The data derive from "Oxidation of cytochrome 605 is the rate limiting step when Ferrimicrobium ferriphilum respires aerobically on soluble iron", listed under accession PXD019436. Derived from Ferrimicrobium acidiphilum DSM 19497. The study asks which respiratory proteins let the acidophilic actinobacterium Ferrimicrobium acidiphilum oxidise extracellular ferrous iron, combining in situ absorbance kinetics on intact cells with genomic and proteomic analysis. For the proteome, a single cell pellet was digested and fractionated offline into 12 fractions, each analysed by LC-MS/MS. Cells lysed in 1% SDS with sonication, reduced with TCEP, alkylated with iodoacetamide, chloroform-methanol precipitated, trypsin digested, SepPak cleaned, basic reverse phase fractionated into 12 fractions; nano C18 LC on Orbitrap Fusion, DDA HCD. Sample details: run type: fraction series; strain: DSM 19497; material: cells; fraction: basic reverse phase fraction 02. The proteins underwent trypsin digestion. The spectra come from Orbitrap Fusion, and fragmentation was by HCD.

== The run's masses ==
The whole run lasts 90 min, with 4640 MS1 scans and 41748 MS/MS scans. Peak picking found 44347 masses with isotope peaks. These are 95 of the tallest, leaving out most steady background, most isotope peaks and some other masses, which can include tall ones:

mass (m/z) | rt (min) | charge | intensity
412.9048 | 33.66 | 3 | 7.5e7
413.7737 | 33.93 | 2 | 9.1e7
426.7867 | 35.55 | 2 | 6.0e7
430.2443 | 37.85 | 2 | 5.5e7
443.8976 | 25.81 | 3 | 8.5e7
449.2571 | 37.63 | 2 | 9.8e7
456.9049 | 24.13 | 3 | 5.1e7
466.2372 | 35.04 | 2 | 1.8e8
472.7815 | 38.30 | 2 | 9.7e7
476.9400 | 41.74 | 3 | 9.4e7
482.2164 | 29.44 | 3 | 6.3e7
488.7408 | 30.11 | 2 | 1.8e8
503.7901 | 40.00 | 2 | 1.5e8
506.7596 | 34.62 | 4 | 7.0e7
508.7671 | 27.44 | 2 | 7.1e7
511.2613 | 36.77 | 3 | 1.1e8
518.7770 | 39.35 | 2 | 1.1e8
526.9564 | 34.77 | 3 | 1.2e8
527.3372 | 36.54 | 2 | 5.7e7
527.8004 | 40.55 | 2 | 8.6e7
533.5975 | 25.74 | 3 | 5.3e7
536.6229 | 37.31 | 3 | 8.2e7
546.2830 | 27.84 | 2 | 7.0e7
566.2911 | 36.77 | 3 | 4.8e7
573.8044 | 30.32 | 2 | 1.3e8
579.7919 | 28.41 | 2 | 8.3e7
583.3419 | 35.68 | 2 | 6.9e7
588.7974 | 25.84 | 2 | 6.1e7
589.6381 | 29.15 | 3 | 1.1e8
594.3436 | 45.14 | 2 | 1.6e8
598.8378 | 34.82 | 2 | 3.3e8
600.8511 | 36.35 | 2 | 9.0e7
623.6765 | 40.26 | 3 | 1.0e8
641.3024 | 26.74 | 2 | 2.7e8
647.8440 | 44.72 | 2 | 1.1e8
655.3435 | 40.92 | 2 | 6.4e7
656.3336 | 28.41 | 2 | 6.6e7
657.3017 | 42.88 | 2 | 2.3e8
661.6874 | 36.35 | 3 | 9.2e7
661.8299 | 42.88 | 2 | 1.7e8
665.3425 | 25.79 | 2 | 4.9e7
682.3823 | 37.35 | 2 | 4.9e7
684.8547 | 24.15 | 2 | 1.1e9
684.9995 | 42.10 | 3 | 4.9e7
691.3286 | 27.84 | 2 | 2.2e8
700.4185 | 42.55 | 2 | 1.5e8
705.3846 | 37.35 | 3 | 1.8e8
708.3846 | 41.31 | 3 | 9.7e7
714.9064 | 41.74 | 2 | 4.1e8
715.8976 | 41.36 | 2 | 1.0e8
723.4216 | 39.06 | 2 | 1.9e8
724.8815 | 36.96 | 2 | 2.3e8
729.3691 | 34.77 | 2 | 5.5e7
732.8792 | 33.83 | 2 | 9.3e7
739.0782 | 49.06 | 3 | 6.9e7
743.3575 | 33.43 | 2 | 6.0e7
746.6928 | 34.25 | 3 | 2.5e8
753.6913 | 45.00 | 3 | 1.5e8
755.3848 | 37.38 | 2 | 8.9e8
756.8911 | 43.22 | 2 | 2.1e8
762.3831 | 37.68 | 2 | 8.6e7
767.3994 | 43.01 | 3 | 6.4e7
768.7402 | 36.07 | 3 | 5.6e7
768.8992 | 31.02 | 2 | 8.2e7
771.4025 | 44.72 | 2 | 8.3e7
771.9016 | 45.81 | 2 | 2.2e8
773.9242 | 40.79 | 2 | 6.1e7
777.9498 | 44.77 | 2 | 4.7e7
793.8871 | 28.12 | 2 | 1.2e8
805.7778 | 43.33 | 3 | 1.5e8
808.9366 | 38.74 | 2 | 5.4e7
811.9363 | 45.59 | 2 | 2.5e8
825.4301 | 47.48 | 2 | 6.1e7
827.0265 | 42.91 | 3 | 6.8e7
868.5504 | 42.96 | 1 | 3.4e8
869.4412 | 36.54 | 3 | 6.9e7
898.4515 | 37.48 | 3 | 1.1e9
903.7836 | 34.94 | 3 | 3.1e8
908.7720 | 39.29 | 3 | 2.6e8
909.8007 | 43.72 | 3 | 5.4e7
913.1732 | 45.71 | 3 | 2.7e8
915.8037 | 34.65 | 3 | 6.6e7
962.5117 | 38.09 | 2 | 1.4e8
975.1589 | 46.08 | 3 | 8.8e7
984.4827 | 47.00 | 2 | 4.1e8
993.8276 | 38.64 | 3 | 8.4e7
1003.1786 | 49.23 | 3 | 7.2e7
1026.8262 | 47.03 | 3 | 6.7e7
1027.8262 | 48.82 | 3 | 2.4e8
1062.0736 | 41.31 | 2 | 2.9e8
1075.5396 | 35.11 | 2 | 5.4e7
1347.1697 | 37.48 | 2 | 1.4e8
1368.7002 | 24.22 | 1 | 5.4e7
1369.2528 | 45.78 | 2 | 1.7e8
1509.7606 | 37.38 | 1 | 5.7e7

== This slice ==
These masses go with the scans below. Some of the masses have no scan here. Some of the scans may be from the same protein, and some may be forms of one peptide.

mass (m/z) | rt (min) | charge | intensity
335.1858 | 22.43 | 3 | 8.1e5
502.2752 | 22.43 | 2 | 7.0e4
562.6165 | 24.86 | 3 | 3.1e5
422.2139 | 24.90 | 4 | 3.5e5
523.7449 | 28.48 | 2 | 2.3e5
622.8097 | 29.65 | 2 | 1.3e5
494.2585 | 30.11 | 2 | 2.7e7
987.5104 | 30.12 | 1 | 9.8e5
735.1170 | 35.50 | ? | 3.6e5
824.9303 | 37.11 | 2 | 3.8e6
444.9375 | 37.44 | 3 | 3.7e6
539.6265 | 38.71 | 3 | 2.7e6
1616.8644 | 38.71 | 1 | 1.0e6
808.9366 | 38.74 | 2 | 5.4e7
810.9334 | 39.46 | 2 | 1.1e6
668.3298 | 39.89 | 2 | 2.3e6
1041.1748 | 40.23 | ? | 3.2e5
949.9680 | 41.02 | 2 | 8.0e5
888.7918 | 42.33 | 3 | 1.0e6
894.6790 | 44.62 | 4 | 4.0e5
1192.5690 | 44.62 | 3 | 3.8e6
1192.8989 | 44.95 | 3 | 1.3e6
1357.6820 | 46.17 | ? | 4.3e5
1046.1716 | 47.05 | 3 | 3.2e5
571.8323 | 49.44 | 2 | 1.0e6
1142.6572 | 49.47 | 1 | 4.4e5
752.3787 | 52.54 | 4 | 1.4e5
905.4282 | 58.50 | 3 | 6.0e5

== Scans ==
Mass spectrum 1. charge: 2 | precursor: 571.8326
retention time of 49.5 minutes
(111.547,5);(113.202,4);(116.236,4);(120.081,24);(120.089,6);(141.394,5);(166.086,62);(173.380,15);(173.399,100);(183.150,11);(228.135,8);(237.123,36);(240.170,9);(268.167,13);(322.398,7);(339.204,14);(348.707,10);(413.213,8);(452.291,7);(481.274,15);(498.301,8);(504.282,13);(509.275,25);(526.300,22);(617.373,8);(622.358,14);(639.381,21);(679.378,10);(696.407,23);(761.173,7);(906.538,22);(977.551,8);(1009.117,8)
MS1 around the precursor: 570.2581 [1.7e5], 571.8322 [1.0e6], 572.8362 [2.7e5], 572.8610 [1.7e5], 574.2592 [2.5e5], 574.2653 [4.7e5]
Proposed sequence: LGGANIIGPIAF
Confidence: 0.99
Source protein: Aspartate-proton symporter (yveA2, A0A0D8FWT5)
Explained peaks: y1 = 166.09, y2 = 237.12, y5 = 504.28, y6 = 617.37, b3 = 228.14, b5 = 413.21, b6 = 526.30, b7 = 639.38, b8 = 696.41, b10 = 906.54, b6-NH3 = 509.28, b7-NH3 = 622.36, b8-NH3 = 679.38, a6 = 498.30, internal-IGP = 268.17, internal-GPIA = 339.20, imm(F) = 120.08

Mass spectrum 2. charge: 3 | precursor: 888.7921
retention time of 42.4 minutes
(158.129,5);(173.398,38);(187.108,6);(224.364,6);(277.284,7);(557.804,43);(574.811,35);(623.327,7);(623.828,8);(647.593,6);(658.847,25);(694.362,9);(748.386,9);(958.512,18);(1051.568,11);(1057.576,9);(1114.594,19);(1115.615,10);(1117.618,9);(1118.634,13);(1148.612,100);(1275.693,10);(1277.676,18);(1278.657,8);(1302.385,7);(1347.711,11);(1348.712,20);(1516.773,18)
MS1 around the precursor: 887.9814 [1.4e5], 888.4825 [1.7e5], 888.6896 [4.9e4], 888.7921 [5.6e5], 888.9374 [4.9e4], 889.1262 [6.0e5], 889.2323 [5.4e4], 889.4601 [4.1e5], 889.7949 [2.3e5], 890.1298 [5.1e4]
Proposed sequence: SGAHPLNAPIVGMAAEPGGTGYWLVAK
Confidence: 0.90
Source protein: SCP domain-containing protein (FEAC_26540, A0A0D8FR53)
Explained peaks: y10 = 1051.57, y11 = 1148.61, y11(2+) = 574.81, y12 = 1277.68, y13 = 1348.71, b8 = 748.39, b10 = 958.51, b11 = 1057.58, b12 = 1114.59, b12(2+) = 557.80, b13(2+) = 623.33, b14(2+) = 658.85, b15(2+) = 694.36, b16 = 1516.77, b13(2+) 13C = 623.83

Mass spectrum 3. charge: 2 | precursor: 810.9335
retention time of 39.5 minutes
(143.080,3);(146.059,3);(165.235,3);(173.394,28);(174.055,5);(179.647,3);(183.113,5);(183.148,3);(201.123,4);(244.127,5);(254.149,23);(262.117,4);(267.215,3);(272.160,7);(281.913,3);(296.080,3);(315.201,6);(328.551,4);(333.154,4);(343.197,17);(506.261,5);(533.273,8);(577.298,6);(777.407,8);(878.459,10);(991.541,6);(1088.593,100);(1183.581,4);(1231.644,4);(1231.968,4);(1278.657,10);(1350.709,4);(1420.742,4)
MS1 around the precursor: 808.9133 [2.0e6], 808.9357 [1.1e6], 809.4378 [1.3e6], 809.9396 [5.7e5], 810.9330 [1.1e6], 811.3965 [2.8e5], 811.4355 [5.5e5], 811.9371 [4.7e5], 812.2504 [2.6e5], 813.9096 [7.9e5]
Proposed sequence: VTAAW[Trp->Kynurenin]PITSIAAGSSGK
Confidence: 0.90
Source protein: SCP domain-containing protein (FEAC_26540, A0A0D8FR53)
Explained peaks: y6 = 506.26, y7 = 577.30, y9 = 777.41, y10 = 878.46, y11 = 991.54, y12 = 1088.59, y13 = 1278.66, y15 = 1420.74, b2 = 201.12, b3 = 272.16, b4 = 343.20, b5 = 533.27, b2-H2O = 183.11, b3-H2O = 254.15, a4 = 315.20, internal-AA = 143.08, internal-TAA = 244.13, internal-AW[Trp->Kynurenin] = 262.12, internal-AAW[Trp->Kynurenin] = 333.15

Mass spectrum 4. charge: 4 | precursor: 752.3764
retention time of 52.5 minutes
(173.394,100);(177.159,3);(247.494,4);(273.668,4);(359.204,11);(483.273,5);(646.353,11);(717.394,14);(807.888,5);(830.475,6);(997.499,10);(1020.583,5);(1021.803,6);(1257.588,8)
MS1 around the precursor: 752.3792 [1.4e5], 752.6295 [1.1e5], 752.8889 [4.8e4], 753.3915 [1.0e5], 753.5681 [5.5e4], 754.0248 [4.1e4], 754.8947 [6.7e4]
Proposed sequence: AGASPVGAESGLMEVQELATNYLATSVPSR as its M+1 isotope
Confidence: 0.45
Could also be: AGASPVGAESGLMEVQELATN[Deamidated]YLATSVPSR [0.10]; anything else [0.45]
Source protein: Phosphomannomutase/phosphoglucomutase (algC, A0A0D8FVV0), if the peptide is right
Explained peaks (top candidate): y3 = 359.20, y6 = 646.35, y7 = 717.39, y8 = 830.48, b12 = 997.50, b14 = 1257.59

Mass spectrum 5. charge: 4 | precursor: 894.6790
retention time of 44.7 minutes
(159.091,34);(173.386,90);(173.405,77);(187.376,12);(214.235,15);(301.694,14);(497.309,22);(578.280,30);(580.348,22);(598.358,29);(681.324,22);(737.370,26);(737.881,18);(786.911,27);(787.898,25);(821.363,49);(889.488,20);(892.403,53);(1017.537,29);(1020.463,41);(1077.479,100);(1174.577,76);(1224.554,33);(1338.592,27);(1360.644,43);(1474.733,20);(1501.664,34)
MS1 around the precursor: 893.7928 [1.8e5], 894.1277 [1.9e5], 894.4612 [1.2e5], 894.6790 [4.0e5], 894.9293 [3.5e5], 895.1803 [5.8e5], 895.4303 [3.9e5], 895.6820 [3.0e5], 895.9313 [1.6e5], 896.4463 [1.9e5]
Proposed sequence: IVGGVATPSGN[Deamidated]GYWLVSSTGAVYNFGGAANEGDTASK
Confidence: 0.90
Source protein: SCP domain-containing protein (FEAC_26540, A0A0D8FR53)
Explained peaks: y6 = 578.28, y8 = 821.36, y9 = 892.40, y11 = 1020.46, y12 = 1077.48, y13 = 1224.55, y14 = 1338.59, y15 = 1501.66, b6 = 497.31, b7 = 598.36, b13 = 1174.58, b14 = 1360.64, b7-H2O = 580.35, imm(W) = 159.09

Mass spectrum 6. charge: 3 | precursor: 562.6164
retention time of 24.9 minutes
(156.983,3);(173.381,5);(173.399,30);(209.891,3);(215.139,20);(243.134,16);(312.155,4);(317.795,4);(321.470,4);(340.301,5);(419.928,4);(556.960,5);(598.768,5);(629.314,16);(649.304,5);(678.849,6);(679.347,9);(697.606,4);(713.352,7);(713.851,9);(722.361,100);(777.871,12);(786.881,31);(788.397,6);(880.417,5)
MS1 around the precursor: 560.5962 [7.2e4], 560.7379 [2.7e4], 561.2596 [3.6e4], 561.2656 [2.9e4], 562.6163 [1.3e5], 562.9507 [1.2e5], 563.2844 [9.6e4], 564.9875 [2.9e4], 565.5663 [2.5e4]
Proposed sequence: LESVETISREEHEK
Confidence: 0.90
Source protein: EcoKI restriction-modification system protein HsdS (FEAC_14230, A0A0D8FWZ5)
Explained peaks: y10(2+) = 629.31, y11(2+) = 678.85, y12(2+) = 722.36, y13(2+) = 786.88, b2 = 243.13, y12-H2O(2+) = 713.35, y12-NH3(2+) = 713.85, y13-H2O(2+) = 777.87, b3-H2O = 312.16, a2 = 215.14, y11(2+) 13C = 679.35

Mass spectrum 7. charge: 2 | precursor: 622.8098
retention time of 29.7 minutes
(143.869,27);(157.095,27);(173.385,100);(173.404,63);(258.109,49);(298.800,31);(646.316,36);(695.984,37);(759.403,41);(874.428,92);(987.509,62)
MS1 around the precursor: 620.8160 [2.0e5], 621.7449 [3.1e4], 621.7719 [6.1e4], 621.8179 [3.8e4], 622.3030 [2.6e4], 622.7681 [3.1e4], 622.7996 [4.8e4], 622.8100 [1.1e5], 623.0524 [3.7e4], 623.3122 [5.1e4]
Proposed sequence: EQIDLDVREQ
Confidence: 0.90
Source protein: Small ribosomal subunit protein uS4 (rpsD, A0A0D8FYR5)
Explained peaks: y5 = 646.32, y6 = 759.40, y7 = 874.43, y8 = 987.51, b2 = 258.11

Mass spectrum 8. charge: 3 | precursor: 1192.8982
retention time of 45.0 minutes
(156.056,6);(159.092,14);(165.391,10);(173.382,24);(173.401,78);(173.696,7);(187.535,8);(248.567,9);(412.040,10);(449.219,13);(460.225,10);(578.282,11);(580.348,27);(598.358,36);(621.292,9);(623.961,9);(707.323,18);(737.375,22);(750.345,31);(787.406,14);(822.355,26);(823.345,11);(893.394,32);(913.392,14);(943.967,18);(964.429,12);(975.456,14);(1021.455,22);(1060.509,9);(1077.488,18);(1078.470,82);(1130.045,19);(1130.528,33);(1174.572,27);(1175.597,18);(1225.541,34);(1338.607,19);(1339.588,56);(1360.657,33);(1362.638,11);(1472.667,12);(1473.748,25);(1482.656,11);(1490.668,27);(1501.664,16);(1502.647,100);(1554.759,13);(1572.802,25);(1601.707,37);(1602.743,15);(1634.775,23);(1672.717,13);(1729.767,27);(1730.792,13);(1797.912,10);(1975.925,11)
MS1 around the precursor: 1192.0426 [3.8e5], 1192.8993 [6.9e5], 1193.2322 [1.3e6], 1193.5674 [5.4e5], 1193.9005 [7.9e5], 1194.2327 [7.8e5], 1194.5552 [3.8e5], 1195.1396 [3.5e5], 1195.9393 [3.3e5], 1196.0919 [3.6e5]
Compared with scan 5, the neutral mass is about 0.99 Da heavier. Recurring here: scan 5's b7, b13, b14 and y6. Moved by the same mass: that scan's y8 to 822.36, y9 to 893.39, y11 to 1021.46, y12 to 1078.47, y13 to 1225.54.
Proposed sequence: IVGGVATPSGN[Deamidated]GYWLVSSTGAVYNFGGAAN[Deamidated]EGDTASK
Confidence: 0.90
Source protein: SCP domain-containing protein (FEAC_26540, A0A0D8FR53)
Explained peaks: y6 = 578.28, y7 = 707.32, y8 = 822.36, y9 = 893.39, y10 = 964.43, y11 = 1021.46, y12 = 1078.47, y13 = 1225.54, y14 = 1339.59, y15 = 1502.65, y16 = 1601.71, y18 = 1729.77, b7 = 598.36, b13 = 1174.57, b14 = 1360.66, b15 = 1473.75, b16 = 1572.80, b7-H2O = 580.35, imm(W) = 159.09

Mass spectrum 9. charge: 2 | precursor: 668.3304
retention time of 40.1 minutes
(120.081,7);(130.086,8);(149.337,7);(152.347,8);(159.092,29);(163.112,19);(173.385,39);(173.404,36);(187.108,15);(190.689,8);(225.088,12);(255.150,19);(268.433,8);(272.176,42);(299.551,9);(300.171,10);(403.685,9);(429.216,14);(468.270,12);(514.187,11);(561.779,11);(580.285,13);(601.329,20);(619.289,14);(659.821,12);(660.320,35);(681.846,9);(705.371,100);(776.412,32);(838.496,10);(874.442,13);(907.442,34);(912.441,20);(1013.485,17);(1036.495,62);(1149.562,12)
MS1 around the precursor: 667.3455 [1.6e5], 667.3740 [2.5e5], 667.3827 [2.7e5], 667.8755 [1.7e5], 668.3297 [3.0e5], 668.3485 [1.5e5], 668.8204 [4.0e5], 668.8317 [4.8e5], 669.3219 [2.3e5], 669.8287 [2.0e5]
Proposed sequence: WLEMAPAGFSAR
Confidence: 0.90
Source protein: Small ribosomal subunit protein uS4 (rpsD, A0A0D8FYR5)
Explained peaks: y7 = 705.37, y8 = 776.41, y9 = 907.44, y10 = 1036.50, y11 = 1149.56, b2 = 300.17, b3 = 429.22, a2 = 272.18, p-NH3(2+) = 659.82, imm(F) = 120.08, imm(W) = 159.09

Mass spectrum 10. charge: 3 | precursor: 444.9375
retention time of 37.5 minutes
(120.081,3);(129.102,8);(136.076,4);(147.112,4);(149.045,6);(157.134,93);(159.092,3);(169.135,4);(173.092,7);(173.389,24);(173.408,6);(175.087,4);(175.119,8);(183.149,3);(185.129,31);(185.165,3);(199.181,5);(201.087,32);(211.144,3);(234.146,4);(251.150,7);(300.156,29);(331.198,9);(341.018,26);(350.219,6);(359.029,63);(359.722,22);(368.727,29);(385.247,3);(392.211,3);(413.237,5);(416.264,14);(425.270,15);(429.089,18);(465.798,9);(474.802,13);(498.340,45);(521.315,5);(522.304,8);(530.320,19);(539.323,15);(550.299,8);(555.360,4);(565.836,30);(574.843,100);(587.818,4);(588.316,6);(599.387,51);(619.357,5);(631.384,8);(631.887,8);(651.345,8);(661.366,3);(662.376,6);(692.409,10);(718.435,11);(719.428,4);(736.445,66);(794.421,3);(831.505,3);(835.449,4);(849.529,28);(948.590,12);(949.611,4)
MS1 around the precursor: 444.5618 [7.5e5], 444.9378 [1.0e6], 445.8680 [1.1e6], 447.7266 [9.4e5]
Proposed sequence: ALAEVLHTPLIR
Confidence: 0.99
Source protein: AAA domain (Dynein-like subfamily) (FEAC_10670, A0A0D8FXY4)
Explained peaks: y1 = 175.12, y4 = 498.34, y5 = 599.39, y6 = 736.45, y6(2+) = 368.73, y7 = 849.53, y7(2+) = 425.27, y8 = 948.59, y8(2+) = 474.80, y9(2+) = 539.32, y10(2+) = 574.84, y11(2+) = 631.38, b2 = 185.13, y6-H2O = 718.44, y6-H2O(2+) = 359.72, y7-H2O(2+) = 416.26, y8-H2O(2+) = 465.80, y9-H2O(2+) = 530.32, y10-H2O(2+) = 565.84, a2 = 157.13, internal-AE-CO = 173.09, internal-PL-CO = 183.15, internal-AE = 201.09, internal-PL = 211.14, internal-LH = 251.15, internal-AEV = 300.16, internal-VLH = 350.22, internal-LAEV = 413.24, y11(2+) 13C = 631.89

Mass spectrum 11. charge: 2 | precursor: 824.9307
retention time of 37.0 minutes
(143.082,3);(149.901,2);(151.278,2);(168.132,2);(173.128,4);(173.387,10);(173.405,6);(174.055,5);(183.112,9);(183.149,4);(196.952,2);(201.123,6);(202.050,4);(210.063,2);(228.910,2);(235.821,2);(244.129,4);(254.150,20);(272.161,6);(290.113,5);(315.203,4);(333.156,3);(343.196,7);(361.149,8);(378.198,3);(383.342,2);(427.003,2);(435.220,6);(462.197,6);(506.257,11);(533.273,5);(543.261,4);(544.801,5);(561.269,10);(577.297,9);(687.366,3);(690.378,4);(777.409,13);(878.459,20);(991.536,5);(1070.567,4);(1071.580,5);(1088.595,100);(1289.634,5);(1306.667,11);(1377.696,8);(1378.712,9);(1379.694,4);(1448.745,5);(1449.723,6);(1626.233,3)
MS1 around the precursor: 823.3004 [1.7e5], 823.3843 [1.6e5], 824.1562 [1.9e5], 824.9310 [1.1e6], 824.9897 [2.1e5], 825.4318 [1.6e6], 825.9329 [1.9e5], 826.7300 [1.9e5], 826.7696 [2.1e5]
Compared with scan 3, the neutral mass is about 27.99 Da heavier. Recurring here: that scan's b3, b4, y6, y7, y9, y10, y11 and y12. Shifted by that mass: that scan's b5 to 561.27, y13 to 1306.67, y15 to 1448.75.
Proposed sequence: VTAAW[Dioxidation]PITSIAAGSSGK
Confidence: 0.90
Source protein: SCP domain-containing protein (FEAC_26540, A0A0D8FR53)
Explained peaks: y4 = 378.20, y5 = 435.22, y6 = 506.26, y7 = 577.30, y8 = 690.38, y9 = 777.41, y10 = 878.46, y11 = 991.54, y12 = 1088.60, y12(2+) = 544.80, y13 = 1306.67, y14 = 1377.70, y15 = 1448.75, b2 = 201.12, b3 = 272.16, b4 = 343.20, b5 = 561.27, y12-NH3 = 1071.58, y13-NH3 = 1289.63, b2-H2O = 183.11, b3-H2O = 254.15, b5-H2O = 543.26, a2 = 173.13, a4 = 315.20, a5 = 533.27, internal-AA = 143.08, internal-TAA = 244.13, internal-AW[Dioxidation] = 290.11, internal-AAW[Dioxidation] = 361.15, internal-TAAW[Dioxidation] = 462.20

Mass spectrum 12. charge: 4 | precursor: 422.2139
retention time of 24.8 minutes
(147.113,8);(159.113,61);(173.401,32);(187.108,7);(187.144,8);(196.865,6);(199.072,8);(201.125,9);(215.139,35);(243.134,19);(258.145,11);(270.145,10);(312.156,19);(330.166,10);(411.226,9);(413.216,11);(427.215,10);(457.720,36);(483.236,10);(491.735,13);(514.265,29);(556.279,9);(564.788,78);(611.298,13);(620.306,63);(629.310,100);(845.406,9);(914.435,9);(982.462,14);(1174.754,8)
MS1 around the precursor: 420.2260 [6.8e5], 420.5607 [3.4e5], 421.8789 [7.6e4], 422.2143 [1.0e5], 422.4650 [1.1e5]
Proposed sequence: LESVETISREEHEK
Confidence: 0.99
Source protein: EcoKI restriction-modification system protein HsdS (FEAC_14230, A0A0D8FWZ5)
Explained peaks: y1 = 147.11, y3 = 413.22, y7 = 914.44, y7(2+) = 457.72, y8(2+) = 514.27, y9(2+) = 564.79, y10(2+) = 629.31, b2 = 243.13, b3 = 330.17, y2-H2O = 258.15, y9-NH3(2+) = 556.28, y10-H2O(2+) = 620.31, b3-H2O = 312.16, b4-H2O = 411.23, a2 = 215.14, internal-SV-CO = 159.11, internal-SV = 187.11, internal-IS = 201.13

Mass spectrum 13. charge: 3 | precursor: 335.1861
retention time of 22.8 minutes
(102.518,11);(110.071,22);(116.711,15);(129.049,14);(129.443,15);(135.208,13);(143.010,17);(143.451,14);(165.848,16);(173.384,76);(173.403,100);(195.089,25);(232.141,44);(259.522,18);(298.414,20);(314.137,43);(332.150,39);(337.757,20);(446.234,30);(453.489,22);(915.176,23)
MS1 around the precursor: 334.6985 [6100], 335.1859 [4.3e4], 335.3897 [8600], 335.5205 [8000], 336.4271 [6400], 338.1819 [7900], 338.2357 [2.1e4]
Proposed sequence: HGHILVDGR
Confidence: 0.99
Source protein: Small ribosomal subunit protein uS4 (rpsD, A0A0D8FYR5)
Explained peaks: y2 = 232.14, y4 = 446.23, b2 = 195.09, b3 = 332.15, b3-H2O = 314.14, imm(H) = 110.07

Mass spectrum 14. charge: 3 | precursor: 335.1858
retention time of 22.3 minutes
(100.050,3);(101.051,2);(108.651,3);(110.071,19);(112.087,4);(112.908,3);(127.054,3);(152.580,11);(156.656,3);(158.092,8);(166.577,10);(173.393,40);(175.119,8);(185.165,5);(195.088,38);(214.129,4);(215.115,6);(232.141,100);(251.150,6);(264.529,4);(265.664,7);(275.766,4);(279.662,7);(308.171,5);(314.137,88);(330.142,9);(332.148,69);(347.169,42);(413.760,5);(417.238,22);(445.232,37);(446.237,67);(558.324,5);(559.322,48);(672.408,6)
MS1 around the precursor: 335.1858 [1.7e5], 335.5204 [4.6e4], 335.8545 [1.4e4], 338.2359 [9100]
The same precursor as scan 13 and at about the same time. The peaks in common include scan 13's b2, b3, y2 and y4.
Proposed sequence: HGHILVDGR
Confidence: 0.99
Source protein: Small ribosomal subunit protein uS4 (rpsD, A0A0D8FYR5)
Explained peaks: y1 = 175.12, y2 = 232.14, y3 = 347.17, y4 = 446.24, y5 = 559.32, y6 = 672.41, b2 = 195.09, b3 = 332.15, b3(2+) = 166.58, b4 = 445.23, b5(2+) = 279.66, y1-NH3 = 158.09, y2-H2O = 214.13, y2-NH3 = 215.12, y3-NH3 = 330.14, b3-H2O = 314.14, a4 = 417.24, internal-HI = 251.15, internal-GHI = 308.17, imm(H) = 110.07, imm(R-NH3) = 112.09

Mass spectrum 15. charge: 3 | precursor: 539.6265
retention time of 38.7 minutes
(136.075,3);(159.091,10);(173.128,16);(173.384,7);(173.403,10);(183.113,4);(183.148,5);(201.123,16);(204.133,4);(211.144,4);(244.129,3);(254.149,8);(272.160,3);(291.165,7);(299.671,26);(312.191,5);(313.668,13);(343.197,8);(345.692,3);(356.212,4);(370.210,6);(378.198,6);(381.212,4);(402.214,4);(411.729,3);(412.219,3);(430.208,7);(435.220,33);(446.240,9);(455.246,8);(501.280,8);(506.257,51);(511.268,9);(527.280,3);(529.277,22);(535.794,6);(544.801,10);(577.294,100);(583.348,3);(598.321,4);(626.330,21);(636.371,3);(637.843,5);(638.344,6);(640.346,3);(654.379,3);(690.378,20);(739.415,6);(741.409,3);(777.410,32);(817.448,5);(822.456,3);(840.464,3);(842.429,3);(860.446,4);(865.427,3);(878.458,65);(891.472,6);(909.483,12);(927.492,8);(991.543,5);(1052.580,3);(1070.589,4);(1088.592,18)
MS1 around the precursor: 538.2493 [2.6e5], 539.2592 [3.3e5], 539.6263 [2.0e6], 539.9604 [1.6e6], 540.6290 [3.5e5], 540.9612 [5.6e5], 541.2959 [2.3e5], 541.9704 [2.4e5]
Compared with scan 3, this peptide measures about 3.99 Da lighter. Shared peaks include scan 3's b3, b4, y6, y7, y9, y10, y11 and y12. Shifted by that mass: that scan's b5 to 529.28.
Proposed sequence: VTAAWPITSIAAGSSGK
Confidence: 0.99
Source protein: SCP domain-containing protein (FEAC_26540, A0A0D8FR53)
Explained peaks: y2 = 204.13, y3 = 291.17, y4 = 378.20, y5 = 435.22, y6 = 506.26, y7 = 577.29, y8 = 690.38, y8(2+) = 345.69, y9 = 777.41, y10 = 878.46, y11 = 991.54, y12 = 1088.59, y12(2+) = 544.80, y13(2+) = 637.84, b2 = 201.12, b3 = 272.16, b4 = 343.20, b5 = 529.28, b6 = 626.33, b7 = 739.42, b8 = 840.46, b9 = 927.49, y10-H2O = 860.45, y12-H2O = 1070.59, y12-H2O(2+) = 535.79, b2-H2O = 183.11, b3-H2O = 254.15, b5-H2O = 511.27, b8-H2O = 822.46, b9-H2O = 909.48, a2 = 173.13, a5 = 501.28, internal-PI-CO = 183.15, internal-PI = 211.14, internal-TAA = 244.13, internal-PIT = 312.19, internal-TAAW = 430.21, internal-PITSIA = 583.35, imm(W) = 159.09, y13(2+) 13C = 638.34

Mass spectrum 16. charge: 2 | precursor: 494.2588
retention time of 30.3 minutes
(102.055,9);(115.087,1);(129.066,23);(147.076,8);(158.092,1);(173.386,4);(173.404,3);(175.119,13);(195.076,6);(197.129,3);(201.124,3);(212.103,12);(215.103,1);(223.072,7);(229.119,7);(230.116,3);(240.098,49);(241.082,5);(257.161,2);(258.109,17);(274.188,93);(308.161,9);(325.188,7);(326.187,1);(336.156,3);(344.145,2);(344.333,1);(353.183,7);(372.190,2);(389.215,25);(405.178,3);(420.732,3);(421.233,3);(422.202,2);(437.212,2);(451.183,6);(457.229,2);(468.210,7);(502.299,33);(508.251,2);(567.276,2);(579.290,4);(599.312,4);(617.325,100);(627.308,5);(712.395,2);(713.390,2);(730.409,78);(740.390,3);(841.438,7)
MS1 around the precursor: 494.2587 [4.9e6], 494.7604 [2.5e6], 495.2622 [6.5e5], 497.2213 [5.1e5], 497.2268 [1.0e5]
Compared with scan 7, the neutral mass is about 257.10 Da lighter. Shared peaks include scan 7's b2. Moved by the same mass: scan 7's y5 to 389.22 (y3 here), y6 to 502.30 (y4 here), y7 to 617.33 (y5 here), y8 to 730.41 (y6 here).
Proposed sequence: EQIDLDVR
Confidence: 0.99
Source protein: Small ribosomal subunit protein uS4 (rpsD, A0A0D8FYR5)
Explained peaks: y1 = 175.12, y2 = 274.19, y3 = 389.22, y4 = 502.30, y5 = 617.33, y6 = 730.41, b2 = 258.11, y1-NH3 = 158.09, y2-NH3 = 257.16, y3-NH3 = 372.19, y6-H2O = 712.40, y6-NH3 = 713.39, y7-NH3 = 841.44, y7-H2O(2+) = 420.73, b2-H2O = 240.10, b2-NH3 = 241.08, b3-H2O = 353.18, b4-H2O = 468.21, a1 = 102.06, a2 = 230.12, internal-ID-CO = 201.12, internal-DV = 215.10, internal-ID = 229.12, internal-DLD = 344.15, internal-IDLD = 457.23, y7-H2O(2+) 13C = 421.23

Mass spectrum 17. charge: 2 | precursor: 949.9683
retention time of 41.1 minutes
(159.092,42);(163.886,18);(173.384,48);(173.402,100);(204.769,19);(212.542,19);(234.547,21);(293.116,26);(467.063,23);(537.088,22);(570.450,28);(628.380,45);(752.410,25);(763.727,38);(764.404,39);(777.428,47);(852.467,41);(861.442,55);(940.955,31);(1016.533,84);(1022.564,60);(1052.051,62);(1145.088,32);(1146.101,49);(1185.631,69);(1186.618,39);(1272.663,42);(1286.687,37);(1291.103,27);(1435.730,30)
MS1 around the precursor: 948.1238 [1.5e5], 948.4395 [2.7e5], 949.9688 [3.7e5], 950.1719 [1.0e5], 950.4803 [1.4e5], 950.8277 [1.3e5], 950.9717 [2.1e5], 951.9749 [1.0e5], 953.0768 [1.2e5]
Proposed sequence: FAGSTYSYGITGLSGAHPL
Confidence: 0.90
Source protein: SCP domain-containing protein (FEAC_26540, A0A0D8FR53)
Explained peaks: y9 = 852.47, y11 = 1022.56, y12 = 1185.63, y13 = 1272.66, y14 = 1435.73, p-H2O(2+) = 940.96

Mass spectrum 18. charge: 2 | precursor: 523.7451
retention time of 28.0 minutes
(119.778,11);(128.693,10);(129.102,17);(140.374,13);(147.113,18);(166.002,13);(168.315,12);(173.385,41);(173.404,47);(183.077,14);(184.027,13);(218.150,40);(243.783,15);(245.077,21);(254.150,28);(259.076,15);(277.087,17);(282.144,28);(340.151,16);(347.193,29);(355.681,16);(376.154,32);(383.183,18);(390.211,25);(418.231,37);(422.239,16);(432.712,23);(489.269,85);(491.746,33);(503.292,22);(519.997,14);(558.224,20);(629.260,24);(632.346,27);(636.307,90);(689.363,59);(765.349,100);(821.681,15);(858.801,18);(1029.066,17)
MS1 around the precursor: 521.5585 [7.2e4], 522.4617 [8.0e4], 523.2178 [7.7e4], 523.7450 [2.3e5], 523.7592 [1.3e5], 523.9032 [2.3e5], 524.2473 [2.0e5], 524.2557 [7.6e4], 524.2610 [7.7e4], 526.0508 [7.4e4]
Proposed sequence: [Gln->pyro-Glu]-QAVEM[Oxidation]AAEAK
Confidence: 0.99
Source protein: Aspartate-proton symporter (yveA2, A0A0D8FWT5)
Explained peaks: y1 = 147.11, y2 = 218.15, y3 = 347.19, y4 = 418.23, y5 = 489.27, y6 = 636.31, y7 = 765.35, y7(2+) = 383.18, y8(2+) = 432.71, b2 = 183.08, b3 = 282.14, b5 = 558.22, b6 = 629.26, y1-H2O = 129.10, a3 = 254.15, p-CH4SO(2+) = 491.75, internal-EM[Oxidation]-H2O = 259.08, internal-EM[Oxidation] = 277.09, internal-VEM[Oxidation] = 376.15

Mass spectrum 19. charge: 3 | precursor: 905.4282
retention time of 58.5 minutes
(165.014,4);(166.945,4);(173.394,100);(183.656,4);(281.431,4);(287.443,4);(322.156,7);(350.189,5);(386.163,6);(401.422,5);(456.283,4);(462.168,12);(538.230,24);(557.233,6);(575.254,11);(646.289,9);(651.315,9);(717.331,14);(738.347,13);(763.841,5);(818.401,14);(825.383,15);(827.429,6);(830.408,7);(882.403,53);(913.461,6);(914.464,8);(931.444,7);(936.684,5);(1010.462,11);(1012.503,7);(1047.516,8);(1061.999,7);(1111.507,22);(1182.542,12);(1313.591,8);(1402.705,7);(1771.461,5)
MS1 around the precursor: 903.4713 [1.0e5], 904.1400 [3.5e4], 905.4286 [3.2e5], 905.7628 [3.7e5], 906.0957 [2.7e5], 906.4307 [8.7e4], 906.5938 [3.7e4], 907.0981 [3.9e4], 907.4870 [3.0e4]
Proposed sequence: ADSGMIAALTVLEEMATQGSSLSEM[Oxidation]R
Confidence: 0.99
Source protein: Phosphomannomutase/phosphoglucomutase (algC, A0A0D8FVV0)
Explained peaks: y2 = 322.16, y4 = 538.23, y5 = 651.32, y6 = 738.35, y7 = 825.38, y8 = 882.40, y9 = 1010.46, y10 = 1111.51, y11 = 1182.54, y12 = 1313.59, b5 = 462.17, b6 = 575.25, b7 = 646.29, b8 = 717.33, b9 = 830.41, y8-CH4SO = 818.40, y10-CH4SO = 1047.52, y20-NH3(2+) = 1062.00, b10-H2O = 913.46

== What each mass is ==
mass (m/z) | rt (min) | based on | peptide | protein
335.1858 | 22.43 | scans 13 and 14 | HGHILVDGR | rpsD
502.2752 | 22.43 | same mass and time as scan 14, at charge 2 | HGHILVDGR | rpsD
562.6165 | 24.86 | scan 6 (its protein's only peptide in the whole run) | LESVETISREEHEK | EcoKI restriction-modification system protein HsdS (A0A0D8FWZ5) (rests on one peptide)
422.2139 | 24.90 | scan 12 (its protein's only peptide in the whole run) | LESVETISREEHEK | EcoKI restriction-modification system protein HsdS (A0A0D8FWZ5) (rests on one peptide)
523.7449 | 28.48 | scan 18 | [Gln->pyro-Glu]-QAVEM[Oxidation]AAEAK | yveA2
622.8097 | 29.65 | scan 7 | EQIDLDVREQ | rpsD
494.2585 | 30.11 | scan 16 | EQIDLDVR | rpsD
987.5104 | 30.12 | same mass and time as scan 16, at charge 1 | EQIDLDVR | rpsD
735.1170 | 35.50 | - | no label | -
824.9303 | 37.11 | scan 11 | VTAAW[Dioxidation]PITSIAAGSSGK | SCP domain-containing protein (A0A0D8FR53)
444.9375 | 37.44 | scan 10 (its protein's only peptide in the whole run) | ALAEVLHTPLIR | AAA domain (Dynein-like subfamily) (A0A0D8FXY4) (rests on one peptide)
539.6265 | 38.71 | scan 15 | VTAAWPITSIAAGSSGK | SCP domain-containing protein (A0A0D8FR53)
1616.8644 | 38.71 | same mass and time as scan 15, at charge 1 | VTAAWPITSIAAGSSGK | SCP domain-containing protein (A0A0D8FR53)
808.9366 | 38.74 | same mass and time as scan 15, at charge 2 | VTAAWPITSIAAGSSGK | SCP domain-containing protein (A0A0D8FR53)
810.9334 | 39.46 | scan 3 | VTAAW[Trp->Kynurenin]PITSIAAGSSGK | SCP domain-containing protein (A0A0D8FR53)
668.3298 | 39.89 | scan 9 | WLEMAPAGFSAR | rpsD
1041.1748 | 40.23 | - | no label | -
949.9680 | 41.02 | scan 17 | FAGSTYSYGITGLSGAHPL | SCP domain-containing protein (A0A0D8FR53)
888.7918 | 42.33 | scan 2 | SGAHPLNAPIVGMAAEPGGTGYWLVAK | SCP domain-containing protein (A0A0D8FR53)
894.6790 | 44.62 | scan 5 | IVGGVATPSGN[Deamidated]GYWLVSSTGAVYNFGGAANEGDTASK | SCP domain-containing protein (A0A0D8FR53)
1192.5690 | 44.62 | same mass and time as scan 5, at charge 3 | IVGGVATPSGN[Deamidated]GYWLVSSTGAVYNFGGAANEGDTASK | SCP domain-containing protein (A0A0D8FR53)
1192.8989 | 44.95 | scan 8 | IVGGVATPSGN[Deamidated]GYWLVSSTGAVYNFGGAAN[Deamidated]EGDTASK | SCP domain-containing protein (A0A0D8FR53)
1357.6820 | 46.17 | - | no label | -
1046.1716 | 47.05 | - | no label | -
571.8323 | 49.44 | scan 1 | LGGANIIGPIAF | yveA2
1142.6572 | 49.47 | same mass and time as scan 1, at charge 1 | LGGANIIGPIAF | yveA2
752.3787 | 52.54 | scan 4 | AGASPVGAESGLMEVQELATNYLATSVPSR as its M+1 isotope (only a guess) | algC, if the peptide is right
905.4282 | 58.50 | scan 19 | ADSGMIAALTVLEEMATQGSSLSEM[Oxidation]R | algC

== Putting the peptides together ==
- Scans 1 and 18: 2 peptides of Aspartate-proton symporter (yveA2, A0A0D8FWT5). These scans cover residues 228-237 and 408-419 of its 548 residues.
- Scans 2, 3, 5, 8, 11, 15 and 17: 4 peptides of SCP domain-containing protein (FEAC_26540, A0A0D8FR53). These scans cover residues 49-65, 97-123, 135-153 and 259-295 of its 618 residues.
- Scans 7, 9, 13, 14 and 16: 4 peptides of Small ribosomal subunit protein uS4 (rpsD, A0A0D8FYR5). These scans cover residues 123-131, 172-183 and 191-200 of its 208 residues.